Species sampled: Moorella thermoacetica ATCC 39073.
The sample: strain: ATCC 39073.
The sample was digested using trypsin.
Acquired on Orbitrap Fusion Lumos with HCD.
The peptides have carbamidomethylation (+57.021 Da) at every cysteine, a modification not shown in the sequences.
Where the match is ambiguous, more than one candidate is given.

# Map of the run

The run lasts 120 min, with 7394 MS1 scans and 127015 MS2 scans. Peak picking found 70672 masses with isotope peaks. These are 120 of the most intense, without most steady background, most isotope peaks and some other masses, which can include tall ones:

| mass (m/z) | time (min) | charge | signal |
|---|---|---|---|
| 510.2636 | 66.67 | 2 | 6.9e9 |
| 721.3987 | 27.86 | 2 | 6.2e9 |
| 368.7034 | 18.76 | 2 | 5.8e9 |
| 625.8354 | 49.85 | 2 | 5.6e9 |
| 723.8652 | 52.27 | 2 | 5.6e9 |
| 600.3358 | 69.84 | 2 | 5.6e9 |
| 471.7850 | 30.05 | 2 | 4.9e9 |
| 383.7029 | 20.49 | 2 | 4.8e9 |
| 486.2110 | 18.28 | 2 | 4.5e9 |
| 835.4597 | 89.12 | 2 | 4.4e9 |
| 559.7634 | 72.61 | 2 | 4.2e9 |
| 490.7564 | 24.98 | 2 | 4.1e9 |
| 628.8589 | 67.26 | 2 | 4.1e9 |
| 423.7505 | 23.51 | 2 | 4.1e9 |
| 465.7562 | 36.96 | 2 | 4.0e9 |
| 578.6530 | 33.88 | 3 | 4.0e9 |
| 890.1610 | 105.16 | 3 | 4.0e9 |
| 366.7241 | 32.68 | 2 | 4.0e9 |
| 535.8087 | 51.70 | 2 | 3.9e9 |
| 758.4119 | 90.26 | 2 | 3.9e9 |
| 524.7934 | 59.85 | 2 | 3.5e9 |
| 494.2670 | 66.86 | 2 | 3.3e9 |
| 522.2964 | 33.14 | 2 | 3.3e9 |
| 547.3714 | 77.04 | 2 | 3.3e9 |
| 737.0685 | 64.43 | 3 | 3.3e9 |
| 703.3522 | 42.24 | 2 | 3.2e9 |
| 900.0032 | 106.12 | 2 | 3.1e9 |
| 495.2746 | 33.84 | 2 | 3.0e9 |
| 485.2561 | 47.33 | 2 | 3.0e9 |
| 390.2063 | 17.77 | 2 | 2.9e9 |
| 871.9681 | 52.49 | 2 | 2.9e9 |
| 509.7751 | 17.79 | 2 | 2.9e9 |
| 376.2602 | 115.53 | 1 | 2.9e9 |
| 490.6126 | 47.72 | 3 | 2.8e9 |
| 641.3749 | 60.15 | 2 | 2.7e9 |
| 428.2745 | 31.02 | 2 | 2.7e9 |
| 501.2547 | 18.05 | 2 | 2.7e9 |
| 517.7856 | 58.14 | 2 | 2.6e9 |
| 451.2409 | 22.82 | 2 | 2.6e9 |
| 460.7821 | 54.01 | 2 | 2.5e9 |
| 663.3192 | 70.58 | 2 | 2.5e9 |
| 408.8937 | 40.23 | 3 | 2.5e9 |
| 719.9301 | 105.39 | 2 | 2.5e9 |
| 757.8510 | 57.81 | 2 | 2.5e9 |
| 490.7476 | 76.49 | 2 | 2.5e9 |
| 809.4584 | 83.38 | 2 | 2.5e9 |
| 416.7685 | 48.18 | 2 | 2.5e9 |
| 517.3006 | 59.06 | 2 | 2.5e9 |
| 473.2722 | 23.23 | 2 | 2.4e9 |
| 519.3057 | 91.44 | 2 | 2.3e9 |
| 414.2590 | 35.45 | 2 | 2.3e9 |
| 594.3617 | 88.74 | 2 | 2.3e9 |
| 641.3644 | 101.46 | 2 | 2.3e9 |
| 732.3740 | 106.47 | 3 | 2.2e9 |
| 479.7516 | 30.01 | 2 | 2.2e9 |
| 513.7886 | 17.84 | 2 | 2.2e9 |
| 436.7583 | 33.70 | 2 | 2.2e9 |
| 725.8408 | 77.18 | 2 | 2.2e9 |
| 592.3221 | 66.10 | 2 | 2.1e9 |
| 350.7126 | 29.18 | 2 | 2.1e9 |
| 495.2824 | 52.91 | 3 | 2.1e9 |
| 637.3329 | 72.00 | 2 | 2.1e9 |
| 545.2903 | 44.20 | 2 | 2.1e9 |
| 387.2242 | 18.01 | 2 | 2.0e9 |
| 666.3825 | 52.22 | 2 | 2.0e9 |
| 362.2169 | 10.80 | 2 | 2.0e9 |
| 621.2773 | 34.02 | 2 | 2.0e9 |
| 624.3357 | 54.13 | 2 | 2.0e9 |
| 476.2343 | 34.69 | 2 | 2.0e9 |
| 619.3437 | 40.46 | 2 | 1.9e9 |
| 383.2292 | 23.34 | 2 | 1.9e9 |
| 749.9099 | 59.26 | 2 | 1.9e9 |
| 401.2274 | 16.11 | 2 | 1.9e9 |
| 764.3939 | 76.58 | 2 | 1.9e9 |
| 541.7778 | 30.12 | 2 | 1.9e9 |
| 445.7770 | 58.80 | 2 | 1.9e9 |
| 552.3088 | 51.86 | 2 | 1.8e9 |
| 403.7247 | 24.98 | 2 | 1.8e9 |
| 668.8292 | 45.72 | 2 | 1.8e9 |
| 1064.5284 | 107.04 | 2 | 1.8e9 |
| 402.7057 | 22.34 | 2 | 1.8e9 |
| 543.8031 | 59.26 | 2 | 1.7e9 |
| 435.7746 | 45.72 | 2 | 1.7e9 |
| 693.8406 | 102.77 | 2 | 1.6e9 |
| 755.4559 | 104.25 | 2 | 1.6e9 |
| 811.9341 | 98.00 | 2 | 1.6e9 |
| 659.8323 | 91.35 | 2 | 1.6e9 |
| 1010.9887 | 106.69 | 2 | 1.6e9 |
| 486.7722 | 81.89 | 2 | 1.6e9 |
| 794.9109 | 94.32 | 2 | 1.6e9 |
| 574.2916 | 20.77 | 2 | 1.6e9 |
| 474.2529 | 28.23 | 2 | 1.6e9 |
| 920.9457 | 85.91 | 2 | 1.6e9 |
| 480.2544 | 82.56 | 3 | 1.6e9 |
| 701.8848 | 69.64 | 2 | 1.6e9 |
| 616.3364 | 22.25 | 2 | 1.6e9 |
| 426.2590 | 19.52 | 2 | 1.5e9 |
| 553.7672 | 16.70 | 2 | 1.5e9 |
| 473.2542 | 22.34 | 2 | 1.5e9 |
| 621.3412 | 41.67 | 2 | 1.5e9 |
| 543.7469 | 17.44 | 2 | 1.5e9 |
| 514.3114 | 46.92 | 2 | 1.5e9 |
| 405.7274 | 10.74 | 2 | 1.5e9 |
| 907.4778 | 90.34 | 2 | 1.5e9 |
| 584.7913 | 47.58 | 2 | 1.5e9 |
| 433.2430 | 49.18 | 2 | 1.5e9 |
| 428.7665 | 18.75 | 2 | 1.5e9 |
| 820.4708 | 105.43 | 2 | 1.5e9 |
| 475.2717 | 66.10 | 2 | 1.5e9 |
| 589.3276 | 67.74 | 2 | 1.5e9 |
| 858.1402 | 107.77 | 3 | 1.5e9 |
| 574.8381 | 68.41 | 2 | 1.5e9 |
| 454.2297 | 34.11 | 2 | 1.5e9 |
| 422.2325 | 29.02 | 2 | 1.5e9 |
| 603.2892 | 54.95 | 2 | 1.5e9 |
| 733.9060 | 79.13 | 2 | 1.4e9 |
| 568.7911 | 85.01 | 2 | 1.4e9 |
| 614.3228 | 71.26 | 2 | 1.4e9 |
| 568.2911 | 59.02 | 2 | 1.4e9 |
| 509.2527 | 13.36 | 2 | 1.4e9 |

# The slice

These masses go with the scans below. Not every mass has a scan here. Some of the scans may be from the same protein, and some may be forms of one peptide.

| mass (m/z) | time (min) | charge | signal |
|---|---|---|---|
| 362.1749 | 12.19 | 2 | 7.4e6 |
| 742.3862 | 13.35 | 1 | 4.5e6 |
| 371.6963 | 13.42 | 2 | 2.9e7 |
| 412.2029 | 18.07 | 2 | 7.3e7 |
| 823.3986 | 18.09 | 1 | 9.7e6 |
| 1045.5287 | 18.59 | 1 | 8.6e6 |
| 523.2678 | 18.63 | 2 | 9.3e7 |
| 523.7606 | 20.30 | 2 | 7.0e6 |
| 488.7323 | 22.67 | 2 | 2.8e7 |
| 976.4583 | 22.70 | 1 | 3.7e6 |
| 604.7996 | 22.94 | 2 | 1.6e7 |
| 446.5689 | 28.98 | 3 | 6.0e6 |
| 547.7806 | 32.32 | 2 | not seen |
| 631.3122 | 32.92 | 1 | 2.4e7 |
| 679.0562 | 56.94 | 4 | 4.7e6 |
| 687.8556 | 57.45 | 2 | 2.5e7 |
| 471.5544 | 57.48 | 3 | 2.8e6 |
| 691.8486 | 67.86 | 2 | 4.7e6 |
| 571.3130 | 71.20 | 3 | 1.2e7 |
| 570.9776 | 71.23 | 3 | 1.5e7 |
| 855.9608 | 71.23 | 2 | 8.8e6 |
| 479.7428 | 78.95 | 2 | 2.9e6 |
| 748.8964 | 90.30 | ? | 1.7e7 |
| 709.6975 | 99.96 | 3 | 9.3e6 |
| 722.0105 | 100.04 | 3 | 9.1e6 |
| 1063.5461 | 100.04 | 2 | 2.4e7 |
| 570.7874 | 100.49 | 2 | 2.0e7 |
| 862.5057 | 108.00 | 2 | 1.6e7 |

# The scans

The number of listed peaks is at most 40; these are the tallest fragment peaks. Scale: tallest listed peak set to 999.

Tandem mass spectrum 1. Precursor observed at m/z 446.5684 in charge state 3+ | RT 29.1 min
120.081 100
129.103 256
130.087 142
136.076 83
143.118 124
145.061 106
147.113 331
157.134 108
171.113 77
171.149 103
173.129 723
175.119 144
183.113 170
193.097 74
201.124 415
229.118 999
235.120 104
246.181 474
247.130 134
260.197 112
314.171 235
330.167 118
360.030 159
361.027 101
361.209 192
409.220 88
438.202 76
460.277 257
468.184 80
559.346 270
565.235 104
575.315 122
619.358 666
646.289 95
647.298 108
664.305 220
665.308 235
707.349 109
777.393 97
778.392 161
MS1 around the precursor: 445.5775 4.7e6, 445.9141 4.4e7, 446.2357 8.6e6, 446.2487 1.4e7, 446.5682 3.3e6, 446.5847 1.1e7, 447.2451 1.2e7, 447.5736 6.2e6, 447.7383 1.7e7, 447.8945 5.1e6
Matches:
* VALGSDHGGFHLK (confidence 0.50)
Peak identities: 147.113 y1, 129.103 y1-H2O, 778.392 y7-NH3, 130.087 y1-NH3, 143.118 a2, 260.197 y2, 120.081 imm. F, 171.113 b2

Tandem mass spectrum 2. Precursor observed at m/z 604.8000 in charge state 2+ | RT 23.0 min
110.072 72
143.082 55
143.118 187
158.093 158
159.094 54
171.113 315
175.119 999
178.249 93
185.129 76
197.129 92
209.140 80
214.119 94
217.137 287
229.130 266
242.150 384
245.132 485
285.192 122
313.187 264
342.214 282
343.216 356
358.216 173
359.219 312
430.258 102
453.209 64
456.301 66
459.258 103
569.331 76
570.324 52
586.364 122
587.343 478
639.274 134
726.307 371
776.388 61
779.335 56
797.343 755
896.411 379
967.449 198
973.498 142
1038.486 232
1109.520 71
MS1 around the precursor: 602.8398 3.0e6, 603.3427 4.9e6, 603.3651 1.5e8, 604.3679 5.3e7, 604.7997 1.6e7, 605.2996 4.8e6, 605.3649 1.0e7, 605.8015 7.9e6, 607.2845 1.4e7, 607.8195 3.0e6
Matches:
* VAAAVASGEYDR (confidence 0.99)
Peak identities: 175.119 y1, 797.343 y7, 242.150 b3, 896.411 y8, 726.307 y6, 171.113 b2, 313.187 b4, 1038.486 y10, 967.449 y9, 143.118 a2, 158.093 y1-NH3, 639.274 y5, 285.192 a4, 214.119 internal AAA, 1109.520 y11, 453.209 y3, 779.335 y7-H2O, 143.082 internal AA, 570.324 b7

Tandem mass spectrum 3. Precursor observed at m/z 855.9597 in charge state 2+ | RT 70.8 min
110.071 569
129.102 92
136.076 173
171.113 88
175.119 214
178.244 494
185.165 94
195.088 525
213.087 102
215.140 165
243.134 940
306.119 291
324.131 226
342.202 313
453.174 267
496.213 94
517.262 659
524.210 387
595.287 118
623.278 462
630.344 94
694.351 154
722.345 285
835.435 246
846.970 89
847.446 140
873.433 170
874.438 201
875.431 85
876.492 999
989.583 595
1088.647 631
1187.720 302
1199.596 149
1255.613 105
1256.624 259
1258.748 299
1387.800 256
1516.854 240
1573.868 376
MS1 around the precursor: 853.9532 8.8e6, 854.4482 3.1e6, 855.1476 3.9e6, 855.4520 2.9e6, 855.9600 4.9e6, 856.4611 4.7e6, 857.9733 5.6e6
Matches:
* HGEEAVVLPYTNIIR (confidence 0.99)
Peak identities: 876.492 y7, 1088.647 y9, 989.583 y8, 110.071 imm. H, 195.088 b2, 623.278 b6, 524.210 b5, 1573.868 y14, 1187.720 y10, 1258.748 y11, 306.119 b3-H2O, 722.345 b7, 453.174 b4, 1387.800 y12, 835.435 b8, 1516.854 y13, 324.131 b3, 175.119 y1, 136.076 imm. Y, 694.351 a7, 847.446 p-NH3++, 595.287 a6, 496.213 a5, 846.970 p-H2O++, 171.113 internal AV
Probable co-eluting peptide: IEVIGPDIDQIPEGSK/2 at m/z 855.45, with 243.134 b2, 342.202 b3, 517.262 y5, 630.344 y6, 873.433 y8, 1255.613 y12

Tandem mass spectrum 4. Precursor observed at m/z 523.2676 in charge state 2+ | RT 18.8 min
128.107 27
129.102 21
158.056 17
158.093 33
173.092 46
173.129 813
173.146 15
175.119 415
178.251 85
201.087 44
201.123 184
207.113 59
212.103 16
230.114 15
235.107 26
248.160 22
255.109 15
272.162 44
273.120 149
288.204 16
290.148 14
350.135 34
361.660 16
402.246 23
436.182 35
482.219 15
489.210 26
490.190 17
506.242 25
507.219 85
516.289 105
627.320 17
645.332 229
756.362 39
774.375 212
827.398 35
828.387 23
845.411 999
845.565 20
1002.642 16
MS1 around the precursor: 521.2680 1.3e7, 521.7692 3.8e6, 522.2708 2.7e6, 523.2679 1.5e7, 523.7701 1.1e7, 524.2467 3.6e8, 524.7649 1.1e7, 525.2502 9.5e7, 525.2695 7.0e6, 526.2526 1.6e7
Matches:
* SIAEENNIR (confidence 0.99)
Peak identities: 845.411 y7, 173.129 a2, 175.119 y1, 645.332 y5, 774.375 y6, 201.123 b2, 516.289 y4, 173.092 internal AE-CO, 201.087 internal AE, 272.162 b3, 756.362 y6-H2O, 827.398 y7-H2O, 158.093 y1-NH3, 402.246 y3, 828.387 y7-NH3, 627.320 y5-H2O, 288.204 y2

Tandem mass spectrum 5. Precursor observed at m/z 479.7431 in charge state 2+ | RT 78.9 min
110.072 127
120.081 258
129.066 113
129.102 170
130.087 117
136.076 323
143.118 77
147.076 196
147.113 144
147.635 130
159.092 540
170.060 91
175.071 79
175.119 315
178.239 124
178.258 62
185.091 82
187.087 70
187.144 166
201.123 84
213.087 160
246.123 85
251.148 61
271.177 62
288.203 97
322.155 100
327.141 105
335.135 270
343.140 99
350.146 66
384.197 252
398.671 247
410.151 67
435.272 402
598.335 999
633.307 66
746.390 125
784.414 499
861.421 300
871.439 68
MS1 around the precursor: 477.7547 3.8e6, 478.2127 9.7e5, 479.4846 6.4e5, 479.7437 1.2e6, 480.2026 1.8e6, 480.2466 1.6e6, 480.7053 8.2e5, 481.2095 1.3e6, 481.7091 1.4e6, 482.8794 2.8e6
Matches: unassigned

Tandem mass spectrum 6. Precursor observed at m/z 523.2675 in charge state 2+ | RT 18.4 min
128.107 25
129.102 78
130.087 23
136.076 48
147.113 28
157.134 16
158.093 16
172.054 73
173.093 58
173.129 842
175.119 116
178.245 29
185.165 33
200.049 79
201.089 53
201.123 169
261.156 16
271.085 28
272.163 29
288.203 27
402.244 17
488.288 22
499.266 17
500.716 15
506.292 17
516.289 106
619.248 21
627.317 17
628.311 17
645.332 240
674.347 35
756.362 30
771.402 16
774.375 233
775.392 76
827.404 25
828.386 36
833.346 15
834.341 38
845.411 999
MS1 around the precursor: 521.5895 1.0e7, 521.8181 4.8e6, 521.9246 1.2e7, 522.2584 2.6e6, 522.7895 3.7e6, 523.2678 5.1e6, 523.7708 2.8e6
Same precursor as scan 4 and at about the same time. Shared peaks include that scan's b3, y1, y2, y3, y4, y5, y6 and y7.
Matches:
* SIAEENNIR (confidence 0.99)
Peak identities: 845.411 y7, 173.129 a2, 645.332 y5, 774.375 y6, 201.123 b2, 175.119 y1, 516.289 y4, 173.093 internal AE-CO, 201.089 internal AE, 828.386 y7-NH3, 756.362 y6-H2O, 272.163 b3, 288.203 y2, 827.404 y7-H2O, 402.244 y3, 499.266 y4-NH3, 627.317 y5-H2O, 628.311 y5-NH3, 158.093 y1-NH3

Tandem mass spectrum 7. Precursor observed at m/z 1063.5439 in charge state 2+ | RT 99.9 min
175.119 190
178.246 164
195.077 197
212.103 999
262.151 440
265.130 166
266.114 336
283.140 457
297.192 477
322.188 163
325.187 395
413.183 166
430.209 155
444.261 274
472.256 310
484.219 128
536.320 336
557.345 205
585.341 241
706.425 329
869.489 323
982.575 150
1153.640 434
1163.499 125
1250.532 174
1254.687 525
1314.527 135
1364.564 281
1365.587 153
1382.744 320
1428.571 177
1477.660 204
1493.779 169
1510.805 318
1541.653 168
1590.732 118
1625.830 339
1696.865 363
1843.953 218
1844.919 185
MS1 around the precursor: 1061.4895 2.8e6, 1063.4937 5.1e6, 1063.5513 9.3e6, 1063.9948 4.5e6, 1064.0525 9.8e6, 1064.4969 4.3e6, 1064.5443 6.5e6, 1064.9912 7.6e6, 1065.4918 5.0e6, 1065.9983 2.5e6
Matches:
* NPAFADQQTGNLYGITIFR (confidence 0.90)
Peak identities: 212.103 b2, 1254.687 y11, 283.140 b3, 1153.640 y10, 1696.865 y15, 1625.830 y14, 266.114 b3-NH3, 536.320 y4, 706.425 y6, 869.489 y7, 1382.744 y12, 1510.805 y13, 1477.660 b14, 195.077 b2-NH3, 175.119 y1, 1493.779 y13-NH3, 265.130 b3-H2O, 413.183 b4-NH3, 322.188 y2, 430.209 b4, 982.575 y8, 484.219 b5-NH3

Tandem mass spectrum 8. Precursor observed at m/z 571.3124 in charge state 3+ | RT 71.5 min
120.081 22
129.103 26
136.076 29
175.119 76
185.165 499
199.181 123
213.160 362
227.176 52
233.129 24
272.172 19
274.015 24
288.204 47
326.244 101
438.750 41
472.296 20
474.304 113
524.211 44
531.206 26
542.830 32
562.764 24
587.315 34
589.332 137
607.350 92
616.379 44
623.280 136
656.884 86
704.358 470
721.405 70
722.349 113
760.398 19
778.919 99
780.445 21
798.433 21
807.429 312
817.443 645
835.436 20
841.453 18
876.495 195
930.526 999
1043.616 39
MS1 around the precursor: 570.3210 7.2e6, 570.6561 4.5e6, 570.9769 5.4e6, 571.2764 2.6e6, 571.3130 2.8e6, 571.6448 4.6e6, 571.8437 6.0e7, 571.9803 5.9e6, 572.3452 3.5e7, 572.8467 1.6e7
Matches:
* HGEEAVVLPYTNIIR isolated at M+1 (confidence 0.99)
Peak identities: 876.495 y7, 623.280 b6, 722.349 b7, 778.919 y14-NH3++, 175.119 y1, 288.204 y2, 616.379 y5, 524.211 b5, 438.750 y7++, 136.076 imm. Y, 835.436 b8, 760.398 b14-NH3++

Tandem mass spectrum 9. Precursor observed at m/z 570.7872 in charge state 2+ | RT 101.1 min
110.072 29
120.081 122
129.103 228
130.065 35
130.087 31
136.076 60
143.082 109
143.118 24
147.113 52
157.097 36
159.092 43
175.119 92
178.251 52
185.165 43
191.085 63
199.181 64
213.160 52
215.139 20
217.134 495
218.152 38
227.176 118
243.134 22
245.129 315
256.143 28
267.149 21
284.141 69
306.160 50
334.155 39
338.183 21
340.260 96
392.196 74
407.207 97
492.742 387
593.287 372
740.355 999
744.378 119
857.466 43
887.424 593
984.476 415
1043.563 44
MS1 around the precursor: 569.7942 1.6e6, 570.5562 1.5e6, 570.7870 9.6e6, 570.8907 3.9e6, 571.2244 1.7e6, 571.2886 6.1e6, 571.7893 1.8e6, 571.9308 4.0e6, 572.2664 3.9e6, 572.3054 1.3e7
Matches:
* GVPFFWTMR (confidence 0.99)
Peak identities: 740.355 y5, 887.424 y6, 217.134 internal PF-CO, 984.476 y7, 492.742 y7++, 593.287 y4, 245.129 internal PF, 129.103 a2, 120.081 imm. F, 407.207 y3, 175.119 y1, 392.196 internal PFF, 306.160 y2, 159.092 imm. W, 334.155 internal FW, 157.097 b2

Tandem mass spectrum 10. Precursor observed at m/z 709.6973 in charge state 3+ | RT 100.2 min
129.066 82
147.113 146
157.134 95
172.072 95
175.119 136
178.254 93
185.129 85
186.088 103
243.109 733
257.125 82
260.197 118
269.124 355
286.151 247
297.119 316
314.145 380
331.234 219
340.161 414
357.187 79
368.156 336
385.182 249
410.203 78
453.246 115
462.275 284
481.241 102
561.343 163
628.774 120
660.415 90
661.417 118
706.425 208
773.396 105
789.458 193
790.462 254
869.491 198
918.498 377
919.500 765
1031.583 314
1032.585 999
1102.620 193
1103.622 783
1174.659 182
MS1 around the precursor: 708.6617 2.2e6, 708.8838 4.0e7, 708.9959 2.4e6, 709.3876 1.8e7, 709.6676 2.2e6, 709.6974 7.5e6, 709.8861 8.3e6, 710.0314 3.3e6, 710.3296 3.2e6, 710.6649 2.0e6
Matches:
* NPAFADQQTGNLYGITIFR isolated at M+1 (confidence 0.60)
Peak identities: 706.425 y6, 869.491 y7, 175.119 y1

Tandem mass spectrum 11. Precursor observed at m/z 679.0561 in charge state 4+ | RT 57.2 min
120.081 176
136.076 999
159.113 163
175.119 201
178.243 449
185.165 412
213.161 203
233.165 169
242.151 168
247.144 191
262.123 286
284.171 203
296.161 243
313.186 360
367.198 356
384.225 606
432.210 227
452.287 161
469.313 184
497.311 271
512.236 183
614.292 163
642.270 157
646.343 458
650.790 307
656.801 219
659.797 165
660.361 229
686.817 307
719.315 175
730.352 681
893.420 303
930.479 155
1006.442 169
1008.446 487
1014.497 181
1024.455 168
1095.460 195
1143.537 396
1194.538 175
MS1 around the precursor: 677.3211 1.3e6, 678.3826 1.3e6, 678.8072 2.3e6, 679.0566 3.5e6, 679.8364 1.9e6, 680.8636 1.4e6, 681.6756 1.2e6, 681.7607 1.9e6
Matches:
* QGIANHDFGTYNAESVDYPDYAHK isolated at M+1 (confidence 0.90)
Peak identities: 136.076 imm. Y, 730.352 y6, 1008.446 y8, 650.790 b12-H2O++, 893.420 y7, 284.171 y2, 512.236 b10-H2O++, 120.081 imm. F, 719.315 b7-NH3, 1194.538 y10, 1024.455 b10-NH3, 242.151 internal GIA, 659.797 b12++

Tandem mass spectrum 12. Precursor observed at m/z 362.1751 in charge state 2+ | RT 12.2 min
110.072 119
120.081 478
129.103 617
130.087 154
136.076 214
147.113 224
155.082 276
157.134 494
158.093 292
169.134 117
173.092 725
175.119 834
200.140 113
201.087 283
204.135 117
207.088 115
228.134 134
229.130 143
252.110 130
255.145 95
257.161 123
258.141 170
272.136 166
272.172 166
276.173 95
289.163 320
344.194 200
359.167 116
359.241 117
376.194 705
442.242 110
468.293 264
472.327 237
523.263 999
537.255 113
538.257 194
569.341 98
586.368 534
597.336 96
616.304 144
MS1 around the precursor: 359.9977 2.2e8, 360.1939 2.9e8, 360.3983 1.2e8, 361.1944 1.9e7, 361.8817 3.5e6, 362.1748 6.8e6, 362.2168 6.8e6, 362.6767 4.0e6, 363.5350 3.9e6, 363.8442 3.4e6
Matches:
* AEFSGGR (confidence 0.60)
Peak identities: 523.263 y5, 175.119 y1, 173.092 a2, 376.194 y4, 120.081 imm. F, 289.163 y3, 158.093 y1-NH3, 201.087 b2, 272.136 y3-NH3, 359.167 y4-NH3

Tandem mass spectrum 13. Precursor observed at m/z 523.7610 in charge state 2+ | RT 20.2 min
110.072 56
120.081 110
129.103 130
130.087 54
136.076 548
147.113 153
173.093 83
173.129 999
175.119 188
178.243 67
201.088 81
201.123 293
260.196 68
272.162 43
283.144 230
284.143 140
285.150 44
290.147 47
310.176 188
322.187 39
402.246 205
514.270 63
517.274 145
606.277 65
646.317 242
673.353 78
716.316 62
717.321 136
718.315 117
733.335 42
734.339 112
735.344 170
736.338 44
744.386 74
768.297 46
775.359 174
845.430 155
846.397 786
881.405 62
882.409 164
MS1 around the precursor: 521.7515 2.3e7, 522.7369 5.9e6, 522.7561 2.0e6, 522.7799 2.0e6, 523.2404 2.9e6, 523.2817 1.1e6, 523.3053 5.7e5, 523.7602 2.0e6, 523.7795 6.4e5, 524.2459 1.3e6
Relative to scan 4, the neutral mass is about 0.99 Da heavier. Shared peaks include scan 4's b2, b3, y1 and y3. Shifted by that mass: scan 4's y4 to 517.274, y5 to 646.317, y6 to 775.359, y7 to 846.397.
Matches:
* SIAEEN[Deamidated]NIR (confidence 0.98)
Peak identities: 173.129 a2, 846.397 y7, 201.123 b2, 646.317 y5, 402.246 y3, 175.119 y1, 775.359 y6, 517.274 y4, 173.093 internal AE-CO, 201.088 internal AE, 272.162 b3

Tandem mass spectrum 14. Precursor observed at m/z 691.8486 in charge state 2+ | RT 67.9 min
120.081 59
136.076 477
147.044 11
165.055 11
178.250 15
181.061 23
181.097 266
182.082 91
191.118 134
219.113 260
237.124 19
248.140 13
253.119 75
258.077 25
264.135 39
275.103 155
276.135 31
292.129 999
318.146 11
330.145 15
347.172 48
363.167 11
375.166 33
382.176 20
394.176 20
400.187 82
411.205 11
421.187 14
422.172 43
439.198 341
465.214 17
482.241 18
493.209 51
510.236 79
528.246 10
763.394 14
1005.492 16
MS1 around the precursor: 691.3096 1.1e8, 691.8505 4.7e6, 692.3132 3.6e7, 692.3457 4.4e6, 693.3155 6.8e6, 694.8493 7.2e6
Matches:
* TYIGNAPNFMVR (confidence 0.45)
Peak identities: 136.076 imm. Y, 120.081 imm. F, 237.124 a2, 1005.492 y9, 763.394 y6

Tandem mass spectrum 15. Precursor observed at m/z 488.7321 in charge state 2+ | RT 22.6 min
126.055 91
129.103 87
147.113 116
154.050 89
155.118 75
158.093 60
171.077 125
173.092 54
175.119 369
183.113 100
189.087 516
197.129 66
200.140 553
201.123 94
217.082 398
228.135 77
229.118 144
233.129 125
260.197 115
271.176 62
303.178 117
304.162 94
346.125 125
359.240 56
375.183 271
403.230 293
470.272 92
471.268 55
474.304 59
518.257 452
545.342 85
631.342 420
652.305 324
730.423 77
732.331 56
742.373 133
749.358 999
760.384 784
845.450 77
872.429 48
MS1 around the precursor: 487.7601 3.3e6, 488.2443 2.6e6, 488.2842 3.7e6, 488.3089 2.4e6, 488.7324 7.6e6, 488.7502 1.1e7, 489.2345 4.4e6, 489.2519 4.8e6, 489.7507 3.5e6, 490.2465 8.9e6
Matches:
* SEEIDVER (confidence 0.99)
Peak identities: 760.384 y6, 189.087 a2, 518.257 y4, 631.342 y5, 217.082 b2, 175.119 y1, 403.230 y3, 229.118 internal ID, 742.373 y6-H2O, 346.125 b3, 201.123 internal ID-CO, 304.162 y2, 158.093 y1-NH3
Probable co-eluting peptide: MDNAAIVSR/2 at m/z 488.75, with 474.304 y4, 545.342 y5, 730.423 y7, 845.450 y8

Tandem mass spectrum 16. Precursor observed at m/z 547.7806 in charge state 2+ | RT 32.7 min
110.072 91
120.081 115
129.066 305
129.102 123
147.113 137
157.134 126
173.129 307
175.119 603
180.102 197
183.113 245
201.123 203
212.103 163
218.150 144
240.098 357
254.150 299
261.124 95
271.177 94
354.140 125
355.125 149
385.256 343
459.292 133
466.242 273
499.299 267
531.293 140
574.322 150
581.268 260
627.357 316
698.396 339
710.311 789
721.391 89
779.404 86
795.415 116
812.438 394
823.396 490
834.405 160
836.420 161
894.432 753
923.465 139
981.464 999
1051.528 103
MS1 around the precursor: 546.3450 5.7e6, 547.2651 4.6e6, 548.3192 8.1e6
Matches:
* ISAIEDQYR (confidence 0.99)
Peak identities: 981.464 y8, 710.311 y5, 894.432 y7, 175.119 y1, 823.396 y6, 173.129 a2, 254.150 b3-H2O, 466.242 y3, 581.268 y4, 183.113 b2-H2O, 201.123 b2
Probable co-eluting peptide: EQDFDGAIAK/2 at m/z 547.26, with 147.113 y1, 218.150 y2, 459.292 y5, 574.322 y6, 721.391 y7, 836.420 y8

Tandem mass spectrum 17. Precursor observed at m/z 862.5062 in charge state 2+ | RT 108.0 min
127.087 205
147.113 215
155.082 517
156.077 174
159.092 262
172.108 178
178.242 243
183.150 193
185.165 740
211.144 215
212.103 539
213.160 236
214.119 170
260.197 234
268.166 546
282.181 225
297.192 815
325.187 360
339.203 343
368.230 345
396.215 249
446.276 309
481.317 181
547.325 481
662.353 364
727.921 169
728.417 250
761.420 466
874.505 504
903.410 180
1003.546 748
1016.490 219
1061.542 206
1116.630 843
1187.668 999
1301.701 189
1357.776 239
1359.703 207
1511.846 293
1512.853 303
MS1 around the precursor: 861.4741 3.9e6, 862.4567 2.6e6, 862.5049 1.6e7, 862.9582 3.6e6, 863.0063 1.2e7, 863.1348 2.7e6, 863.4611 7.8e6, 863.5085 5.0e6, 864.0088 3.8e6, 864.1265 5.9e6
Matches:
* VIGPGLALEIVDTWLK (confidence 0.99)
Peak identities: 1187.668 y10, 1116.630 y9, 1003.546 y8, 185.165 a2, 268.166 internal IGP, 212.103 internal GPG, 155.082 internal GP, 874.505 y7, 547.325 y4, 761.420 y6, 662.353 y5, 325.187 internal IGPG, 339.203 internal PGLA, 446.276 y3, 1512.853 y14 isotope, 1511.846 y14, 159.092 imm. W, 728.417 y13++ isotope, 1357.776 y12, 213.160 b2, 260.197 y2, 147.113 y1, 127.087 internal GP-CO, 727.921 y13++

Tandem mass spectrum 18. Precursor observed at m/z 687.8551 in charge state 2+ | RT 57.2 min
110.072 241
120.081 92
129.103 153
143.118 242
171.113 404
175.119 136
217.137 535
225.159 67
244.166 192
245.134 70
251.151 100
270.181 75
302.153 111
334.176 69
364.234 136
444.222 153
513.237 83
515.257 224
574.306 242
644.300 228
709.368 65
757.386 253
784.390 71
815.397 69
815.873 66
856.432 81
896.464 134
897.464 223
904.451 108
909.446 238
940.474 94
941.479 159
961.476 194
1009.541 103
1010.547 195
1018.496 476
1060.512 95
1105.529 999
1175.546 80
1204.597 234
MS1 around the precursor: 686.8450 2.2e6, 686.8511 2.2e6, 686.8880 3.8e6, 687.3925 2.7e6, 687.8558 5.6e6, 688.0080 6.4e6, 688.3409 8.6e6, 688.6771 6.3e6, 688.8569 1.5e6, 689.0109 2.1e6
Matches:
* VAVSGGFLEAGPDR (confidence 0.99)
Peak identities: 1105.529 y11, 1018.496 y10, 171.113 b2, 757.386 y7, 143.118 a2, 1204.597 y12, 644.300 y6, 515.257 y5, 961.476 y9, 444.222 y4, 175.119 y1, 904.451 y8, 120.081 imm. F, 270.181 b3
Probable co-eluting peptide: MIGLQTDKDGFFQEAHPK/3 at m/z 688.01, with 244.166 y2, 245.134 b2, 302.153 b3, 709.368 y6, 856.432 y7, 1175.546 y10

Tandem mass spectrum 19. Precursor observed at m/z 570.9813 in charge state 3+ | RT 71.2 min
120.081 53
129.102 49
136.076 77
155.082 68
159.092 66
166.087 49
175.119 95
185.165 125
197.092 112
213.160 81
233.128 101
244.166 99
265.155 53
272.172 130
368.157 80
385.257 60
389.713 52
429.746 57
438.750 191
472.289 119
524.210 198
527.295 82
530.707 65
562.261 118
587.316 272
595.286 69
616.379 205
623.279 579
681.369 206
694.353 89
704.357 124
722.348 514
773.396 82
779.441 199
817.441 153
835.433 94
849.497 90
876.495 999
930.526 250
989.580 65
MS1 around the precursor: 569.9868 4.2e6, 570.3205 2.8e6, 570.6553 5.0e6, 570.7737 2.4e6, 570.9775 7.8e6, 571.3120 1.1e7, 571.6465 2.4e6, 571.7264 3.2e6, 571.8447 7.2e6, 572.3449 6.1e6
The same neutral mass as scan 3, at another charge and at about the same time. Recurring here: scan 3's b5, b6, b7, b8, y1, y7 and y8.
Matches:
* HGEEAVVLPYTNIIR (confidence 0.90)
Peak identities: 876.495 y7, 623.279 b6, 722.348 b7, 616.379 y5, 779.441 y6, 524.210 b5, 438.750 y7++, 185.165 internal VL-CO, 175.119 y1, 835.433 b8, 694.353 a7, 213.160 internal VL, 136.076 imm. Y, 595.286 a6, 989.580 y8, 429.746 y7-H2O++

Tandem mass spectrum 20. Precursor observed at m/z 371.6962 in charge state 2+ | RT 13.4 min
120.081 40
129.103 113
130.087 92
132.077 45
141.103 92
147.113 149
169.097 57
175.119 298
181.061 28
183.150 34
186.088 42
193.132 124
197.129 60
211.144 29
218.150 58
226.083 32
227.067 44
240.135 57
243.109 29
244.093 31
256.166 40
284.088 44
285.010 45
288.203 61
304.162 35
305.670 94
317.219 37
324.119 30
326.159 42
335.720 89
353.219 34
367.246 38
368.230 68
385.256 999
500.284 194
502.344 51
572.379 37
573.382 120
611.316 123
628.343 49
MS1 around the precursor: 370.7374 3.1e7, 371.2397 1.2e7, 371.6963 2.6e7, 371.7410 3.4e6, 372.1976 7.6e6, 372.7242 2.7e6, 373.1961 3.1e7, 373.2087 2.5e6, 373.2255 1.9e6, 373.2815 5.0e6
Matches:
* GGQDPLR (confidence 0.99)
Peak identities: 385.256 y3, 175.119 y1, 500.284 y4, 611.316 y5-NH3, 305.670 y5-H2O++, 368.230 y3-NH3, 288.203 y2, 628.343 y5, 186.088 internal GQ, 367.246 y3-H2O, 183.150 internal PL-CO, 226.083 b3-NH3, 244.093 internal QD, 243.109 b3, 211.144 internal PL

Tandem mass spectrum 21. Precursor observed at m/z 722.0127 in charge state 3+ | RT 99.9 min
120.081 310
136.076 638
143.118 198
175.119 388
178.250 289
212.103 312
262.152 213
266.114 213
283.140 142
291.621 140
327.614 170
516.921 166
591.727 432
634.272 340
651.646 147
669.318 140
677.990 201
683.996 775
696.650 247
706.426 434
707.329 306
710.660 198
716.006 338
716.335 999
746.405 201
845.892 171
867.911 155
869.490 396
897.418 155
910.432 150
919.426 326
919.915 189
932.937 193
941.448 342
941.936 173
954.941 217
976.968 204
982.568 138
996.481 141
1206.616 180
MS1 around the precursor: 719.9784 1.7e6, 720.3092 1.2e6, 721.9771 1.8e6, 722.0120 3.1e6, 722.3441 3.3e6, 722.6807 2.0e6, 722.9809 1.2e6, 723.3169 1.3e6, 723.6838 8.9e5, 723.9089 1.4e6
Matches:
* NPAFADQQTGNLYGITIFR and a potassium ion in place of a proton (+37.956 Da), position not fixed by the fragments (confidence 0.40)
Peak identities: 716.335 p-NH3+++, 683.996 y18+++, 136.076 imm. Y, 706.426 y6, 869.490 y7, 175.119 y1, 941.448 y16++, 716.006 p-H2O+++, 212.103 b2, 120.081 imm. F, 266.114 b3-NH3, 976.968 y17++, 932.937 y16-NH3++, 867.911 y15++, 651.646 y17+++, 283.140 b3, 982.568 y8

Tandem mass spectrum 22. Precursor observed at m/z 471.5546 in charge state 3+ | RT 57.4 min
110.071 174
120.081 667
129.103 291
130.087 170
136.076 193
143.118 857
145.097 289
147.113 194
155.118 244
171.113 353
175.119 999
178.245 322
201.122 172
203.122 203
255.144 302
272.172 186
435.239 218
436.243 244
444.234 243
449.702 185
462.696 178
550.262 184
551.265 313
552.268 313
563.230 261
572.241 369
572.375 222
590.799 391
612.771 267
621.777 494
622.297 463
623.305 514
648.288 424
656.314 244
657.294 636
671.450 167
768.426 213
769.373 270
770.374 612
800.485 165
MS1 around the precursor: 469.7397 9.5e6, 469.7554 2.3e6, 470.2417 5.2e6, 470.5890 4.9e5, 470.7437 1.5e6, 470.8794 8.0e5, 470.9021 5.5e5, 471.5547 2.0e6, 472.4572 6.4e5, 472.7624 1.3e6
Matches: unknown

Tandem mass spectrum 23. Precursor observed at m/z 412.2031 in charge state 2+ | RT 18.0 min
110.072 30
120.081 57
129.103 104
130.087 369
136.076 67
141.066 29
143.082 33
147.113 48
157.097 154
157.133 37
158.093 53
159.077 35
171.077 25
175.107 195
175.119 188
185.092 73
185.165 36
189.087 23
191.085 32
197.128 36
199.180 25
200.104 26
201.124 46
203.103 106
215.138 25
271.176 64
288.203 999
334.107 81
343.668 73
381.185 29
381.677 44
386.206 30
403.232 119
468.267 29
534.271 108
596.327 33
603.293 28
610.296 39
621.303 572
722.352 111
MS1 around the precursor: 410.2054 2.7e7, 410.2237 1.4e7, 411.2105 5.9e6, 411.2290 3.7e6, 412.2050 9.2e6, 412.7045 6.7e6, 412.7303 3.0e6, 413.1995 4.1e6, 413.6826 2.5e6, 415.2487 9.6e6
Matches:
* TTSMDIR (confidence 0.99)
Peak identities: 288.203 y2, 621.303 y5, 175.107 a2, 175.119 y1, 403.232 y3, 722.352 y6, 534.271 y4, 203.103 b2, 334.107 internal SMD, 185.092 b2-H2O, 271.176 y2-NH3, 158.093 y1-NH3, 386.206 y3-NH3, 603.293 y5-H2O, 171.077 internal TS-H2O, 189.087 internal TS

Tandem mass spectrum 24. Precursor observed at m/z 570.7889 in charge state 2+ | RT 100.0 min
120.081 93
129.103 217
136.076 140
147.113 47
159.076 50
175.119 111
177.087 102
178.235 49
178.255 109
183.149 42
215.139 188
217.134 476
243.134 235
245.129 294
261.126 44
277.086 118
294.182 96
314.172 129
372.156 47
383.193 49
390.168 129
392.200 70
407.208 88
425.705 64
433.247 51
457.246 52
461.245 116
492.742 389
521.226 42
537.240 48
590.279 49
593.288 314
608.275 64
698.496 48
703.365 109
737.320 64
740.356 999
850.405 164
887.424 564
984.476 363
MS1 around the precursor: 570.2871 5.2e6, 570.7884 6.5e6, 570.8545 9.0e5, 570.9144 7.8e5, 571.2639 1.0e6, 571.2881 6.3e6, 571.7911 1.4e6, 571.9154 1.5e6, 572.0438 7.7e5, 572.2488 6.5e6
The same precursor as scan 9. Shared peaks include scan 9's y1, y3, y4, y5, y6, y7 and y7++.
Matches:
* GVPFFWTMR (confidence 0.99)
Peak identities: 740.356 y5, 887.424 y6, 217.134 internal PF-CO, 492.742 y7++, 984.476 y7, 593.288 y4, 245.129 internal PF, 129.103 a2, 175.119 y1, 120.081 imm. F, 407.208 y3, 392.200 internal PFF

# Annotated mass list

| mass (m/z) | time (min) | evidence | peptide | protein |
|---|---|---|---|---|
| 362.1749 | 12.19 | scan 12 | AEFSGGR (uncertain) | Ribose-5-phosphate isomerase (Q2RFW5), if the peptide is right |
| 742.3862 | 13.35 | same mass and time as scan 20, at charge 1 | GGQDPLR | Transporter, UIT6 family (Q2RKZ0) |
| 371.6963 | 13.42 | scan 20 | GGQDPLR | Transporter, UIT6 family (Q2RKZ0) |
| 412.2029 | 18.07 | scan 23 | TTSMDIR | Transporter, UIT6 family (Q2RKZ0) |
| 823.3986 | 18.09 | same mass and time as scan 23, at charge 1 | TTSMDIR | Transporter, UIT6 family (Q2RKZ0) |
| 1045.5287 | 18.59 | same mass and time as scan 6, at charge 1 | SIAEENNIR | Transporter, UIT6 family (Q2RKZ0) |
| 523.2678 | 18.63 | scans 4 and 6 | SIAEENNIR | Transporter, UIT6 family (Q2RKZ0) |
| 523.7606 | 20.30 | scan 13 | SIAEEN[Deamidated]NIR | Transporter, UIT6 family (Q2RKZ0) |
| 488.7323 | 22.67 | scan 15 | SEEIDVER | atpC |
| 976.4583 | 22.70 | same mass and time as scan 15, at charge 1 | SEEIDVER | atpC |
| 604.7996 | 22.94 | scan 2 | VAAAVASGEYDR | Ribose-5-phosphate isomerase (Q2RFW5) |
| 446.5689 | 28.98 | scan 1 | VALGSDHGGFHLK (only a guess) | Ribose-5-phosphate isomerase (Q2RFW5), if the peptide is right |
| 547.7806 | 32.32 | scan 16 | ISAIEDQYR | Ribose-5-phosphate isomerase (Q2RFW5) |
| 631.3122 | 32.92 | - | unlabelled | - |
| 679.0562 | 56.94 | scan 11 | QGIANHDFGTYNAESVDYPDYAHK isolated at M+1 | Ribose-5-phosphate isomerase (Q2RFW5) |
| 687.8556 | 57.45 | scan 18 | VAVSGGFLEAGPDR | atpC |
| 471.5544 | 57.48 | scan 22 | unlabelled | - |
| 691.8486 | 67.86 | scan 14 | TYIGNAPNFMVR (only a guess) | Transporter, UIT6 family (Q2RKZ0), if the peptide is right |
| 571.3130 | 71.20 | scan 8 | HGEEAVVLPYTNIIR isolated at M+1 | Transporter, UIT6 family (Q2RKZ0) |
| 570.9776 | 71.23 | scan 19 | HGEEAVVLPYTNIIR | Transporter, UIT6 family (Q2RKZ0) |
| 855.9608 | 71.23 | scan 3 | HGEEAVVLPYTNIIR | Transporter, UIT6 family (Q2RKZ0) |
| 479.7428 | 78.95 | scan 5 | unlabelled | - |
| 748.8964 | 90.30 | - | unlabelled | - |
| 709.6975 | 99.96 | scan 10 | NPAFADQQTGNLYGITIFR isolated at M+1 (uncertain) | Transporter, UIT6 family (Q2RKZ0), if the peptide is right |
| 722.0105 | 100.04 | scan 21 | NPAFADQQTGNLYGITIFR, carrying a potassium ion in place of a proton (+37.956 Da) at an undetermined site (only a guess) | Transporter, UIT6 family (Q2RKZ0), if the peptide is right |
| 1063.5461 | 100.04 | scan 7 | NPAFADQQTGNLYGITIFR | Transporter, UIT6 family (Q2RKZ0) |
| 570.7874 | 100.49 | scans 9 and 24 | GVPFFWTMR | Transporter, UIT6 family (Q2RKZ0) |
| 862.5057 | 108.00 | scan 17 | VIGPGLALEIVDTWLK | Ribose-5-phosphate isomerase (Q2RFW5) |

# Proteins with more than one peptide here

- Scans 2, 11, 16 and 17: 4 peptides of Ribose-5-phosphate isomerase (Moth_2392, Q2RFW5). These scans cover residues 43-78, 128-143 and 158-166 of its 181 residues. Scans 1 and 12 may belong here too.
- Scans 3, 4, 6, 7, 8, 9, 13, 19, 20, 23 and 24: 6 peptides of Transporter, UIT6 family (Moth_0569, Q2RKZ0). These scans cover residues 222-230, 264-270, 296-329, 343-349 and 466-474 of its 502 residues. Scans 10, 14 and 21 may belong here too.
- Scans 15 and 18: 2 peptides of ATP synthase epsilon chain (atpC, A0A1D7XEK6, Neomoorella thermoacetica). These scans cover residues 62-75 and 86-93 of its 134 residues.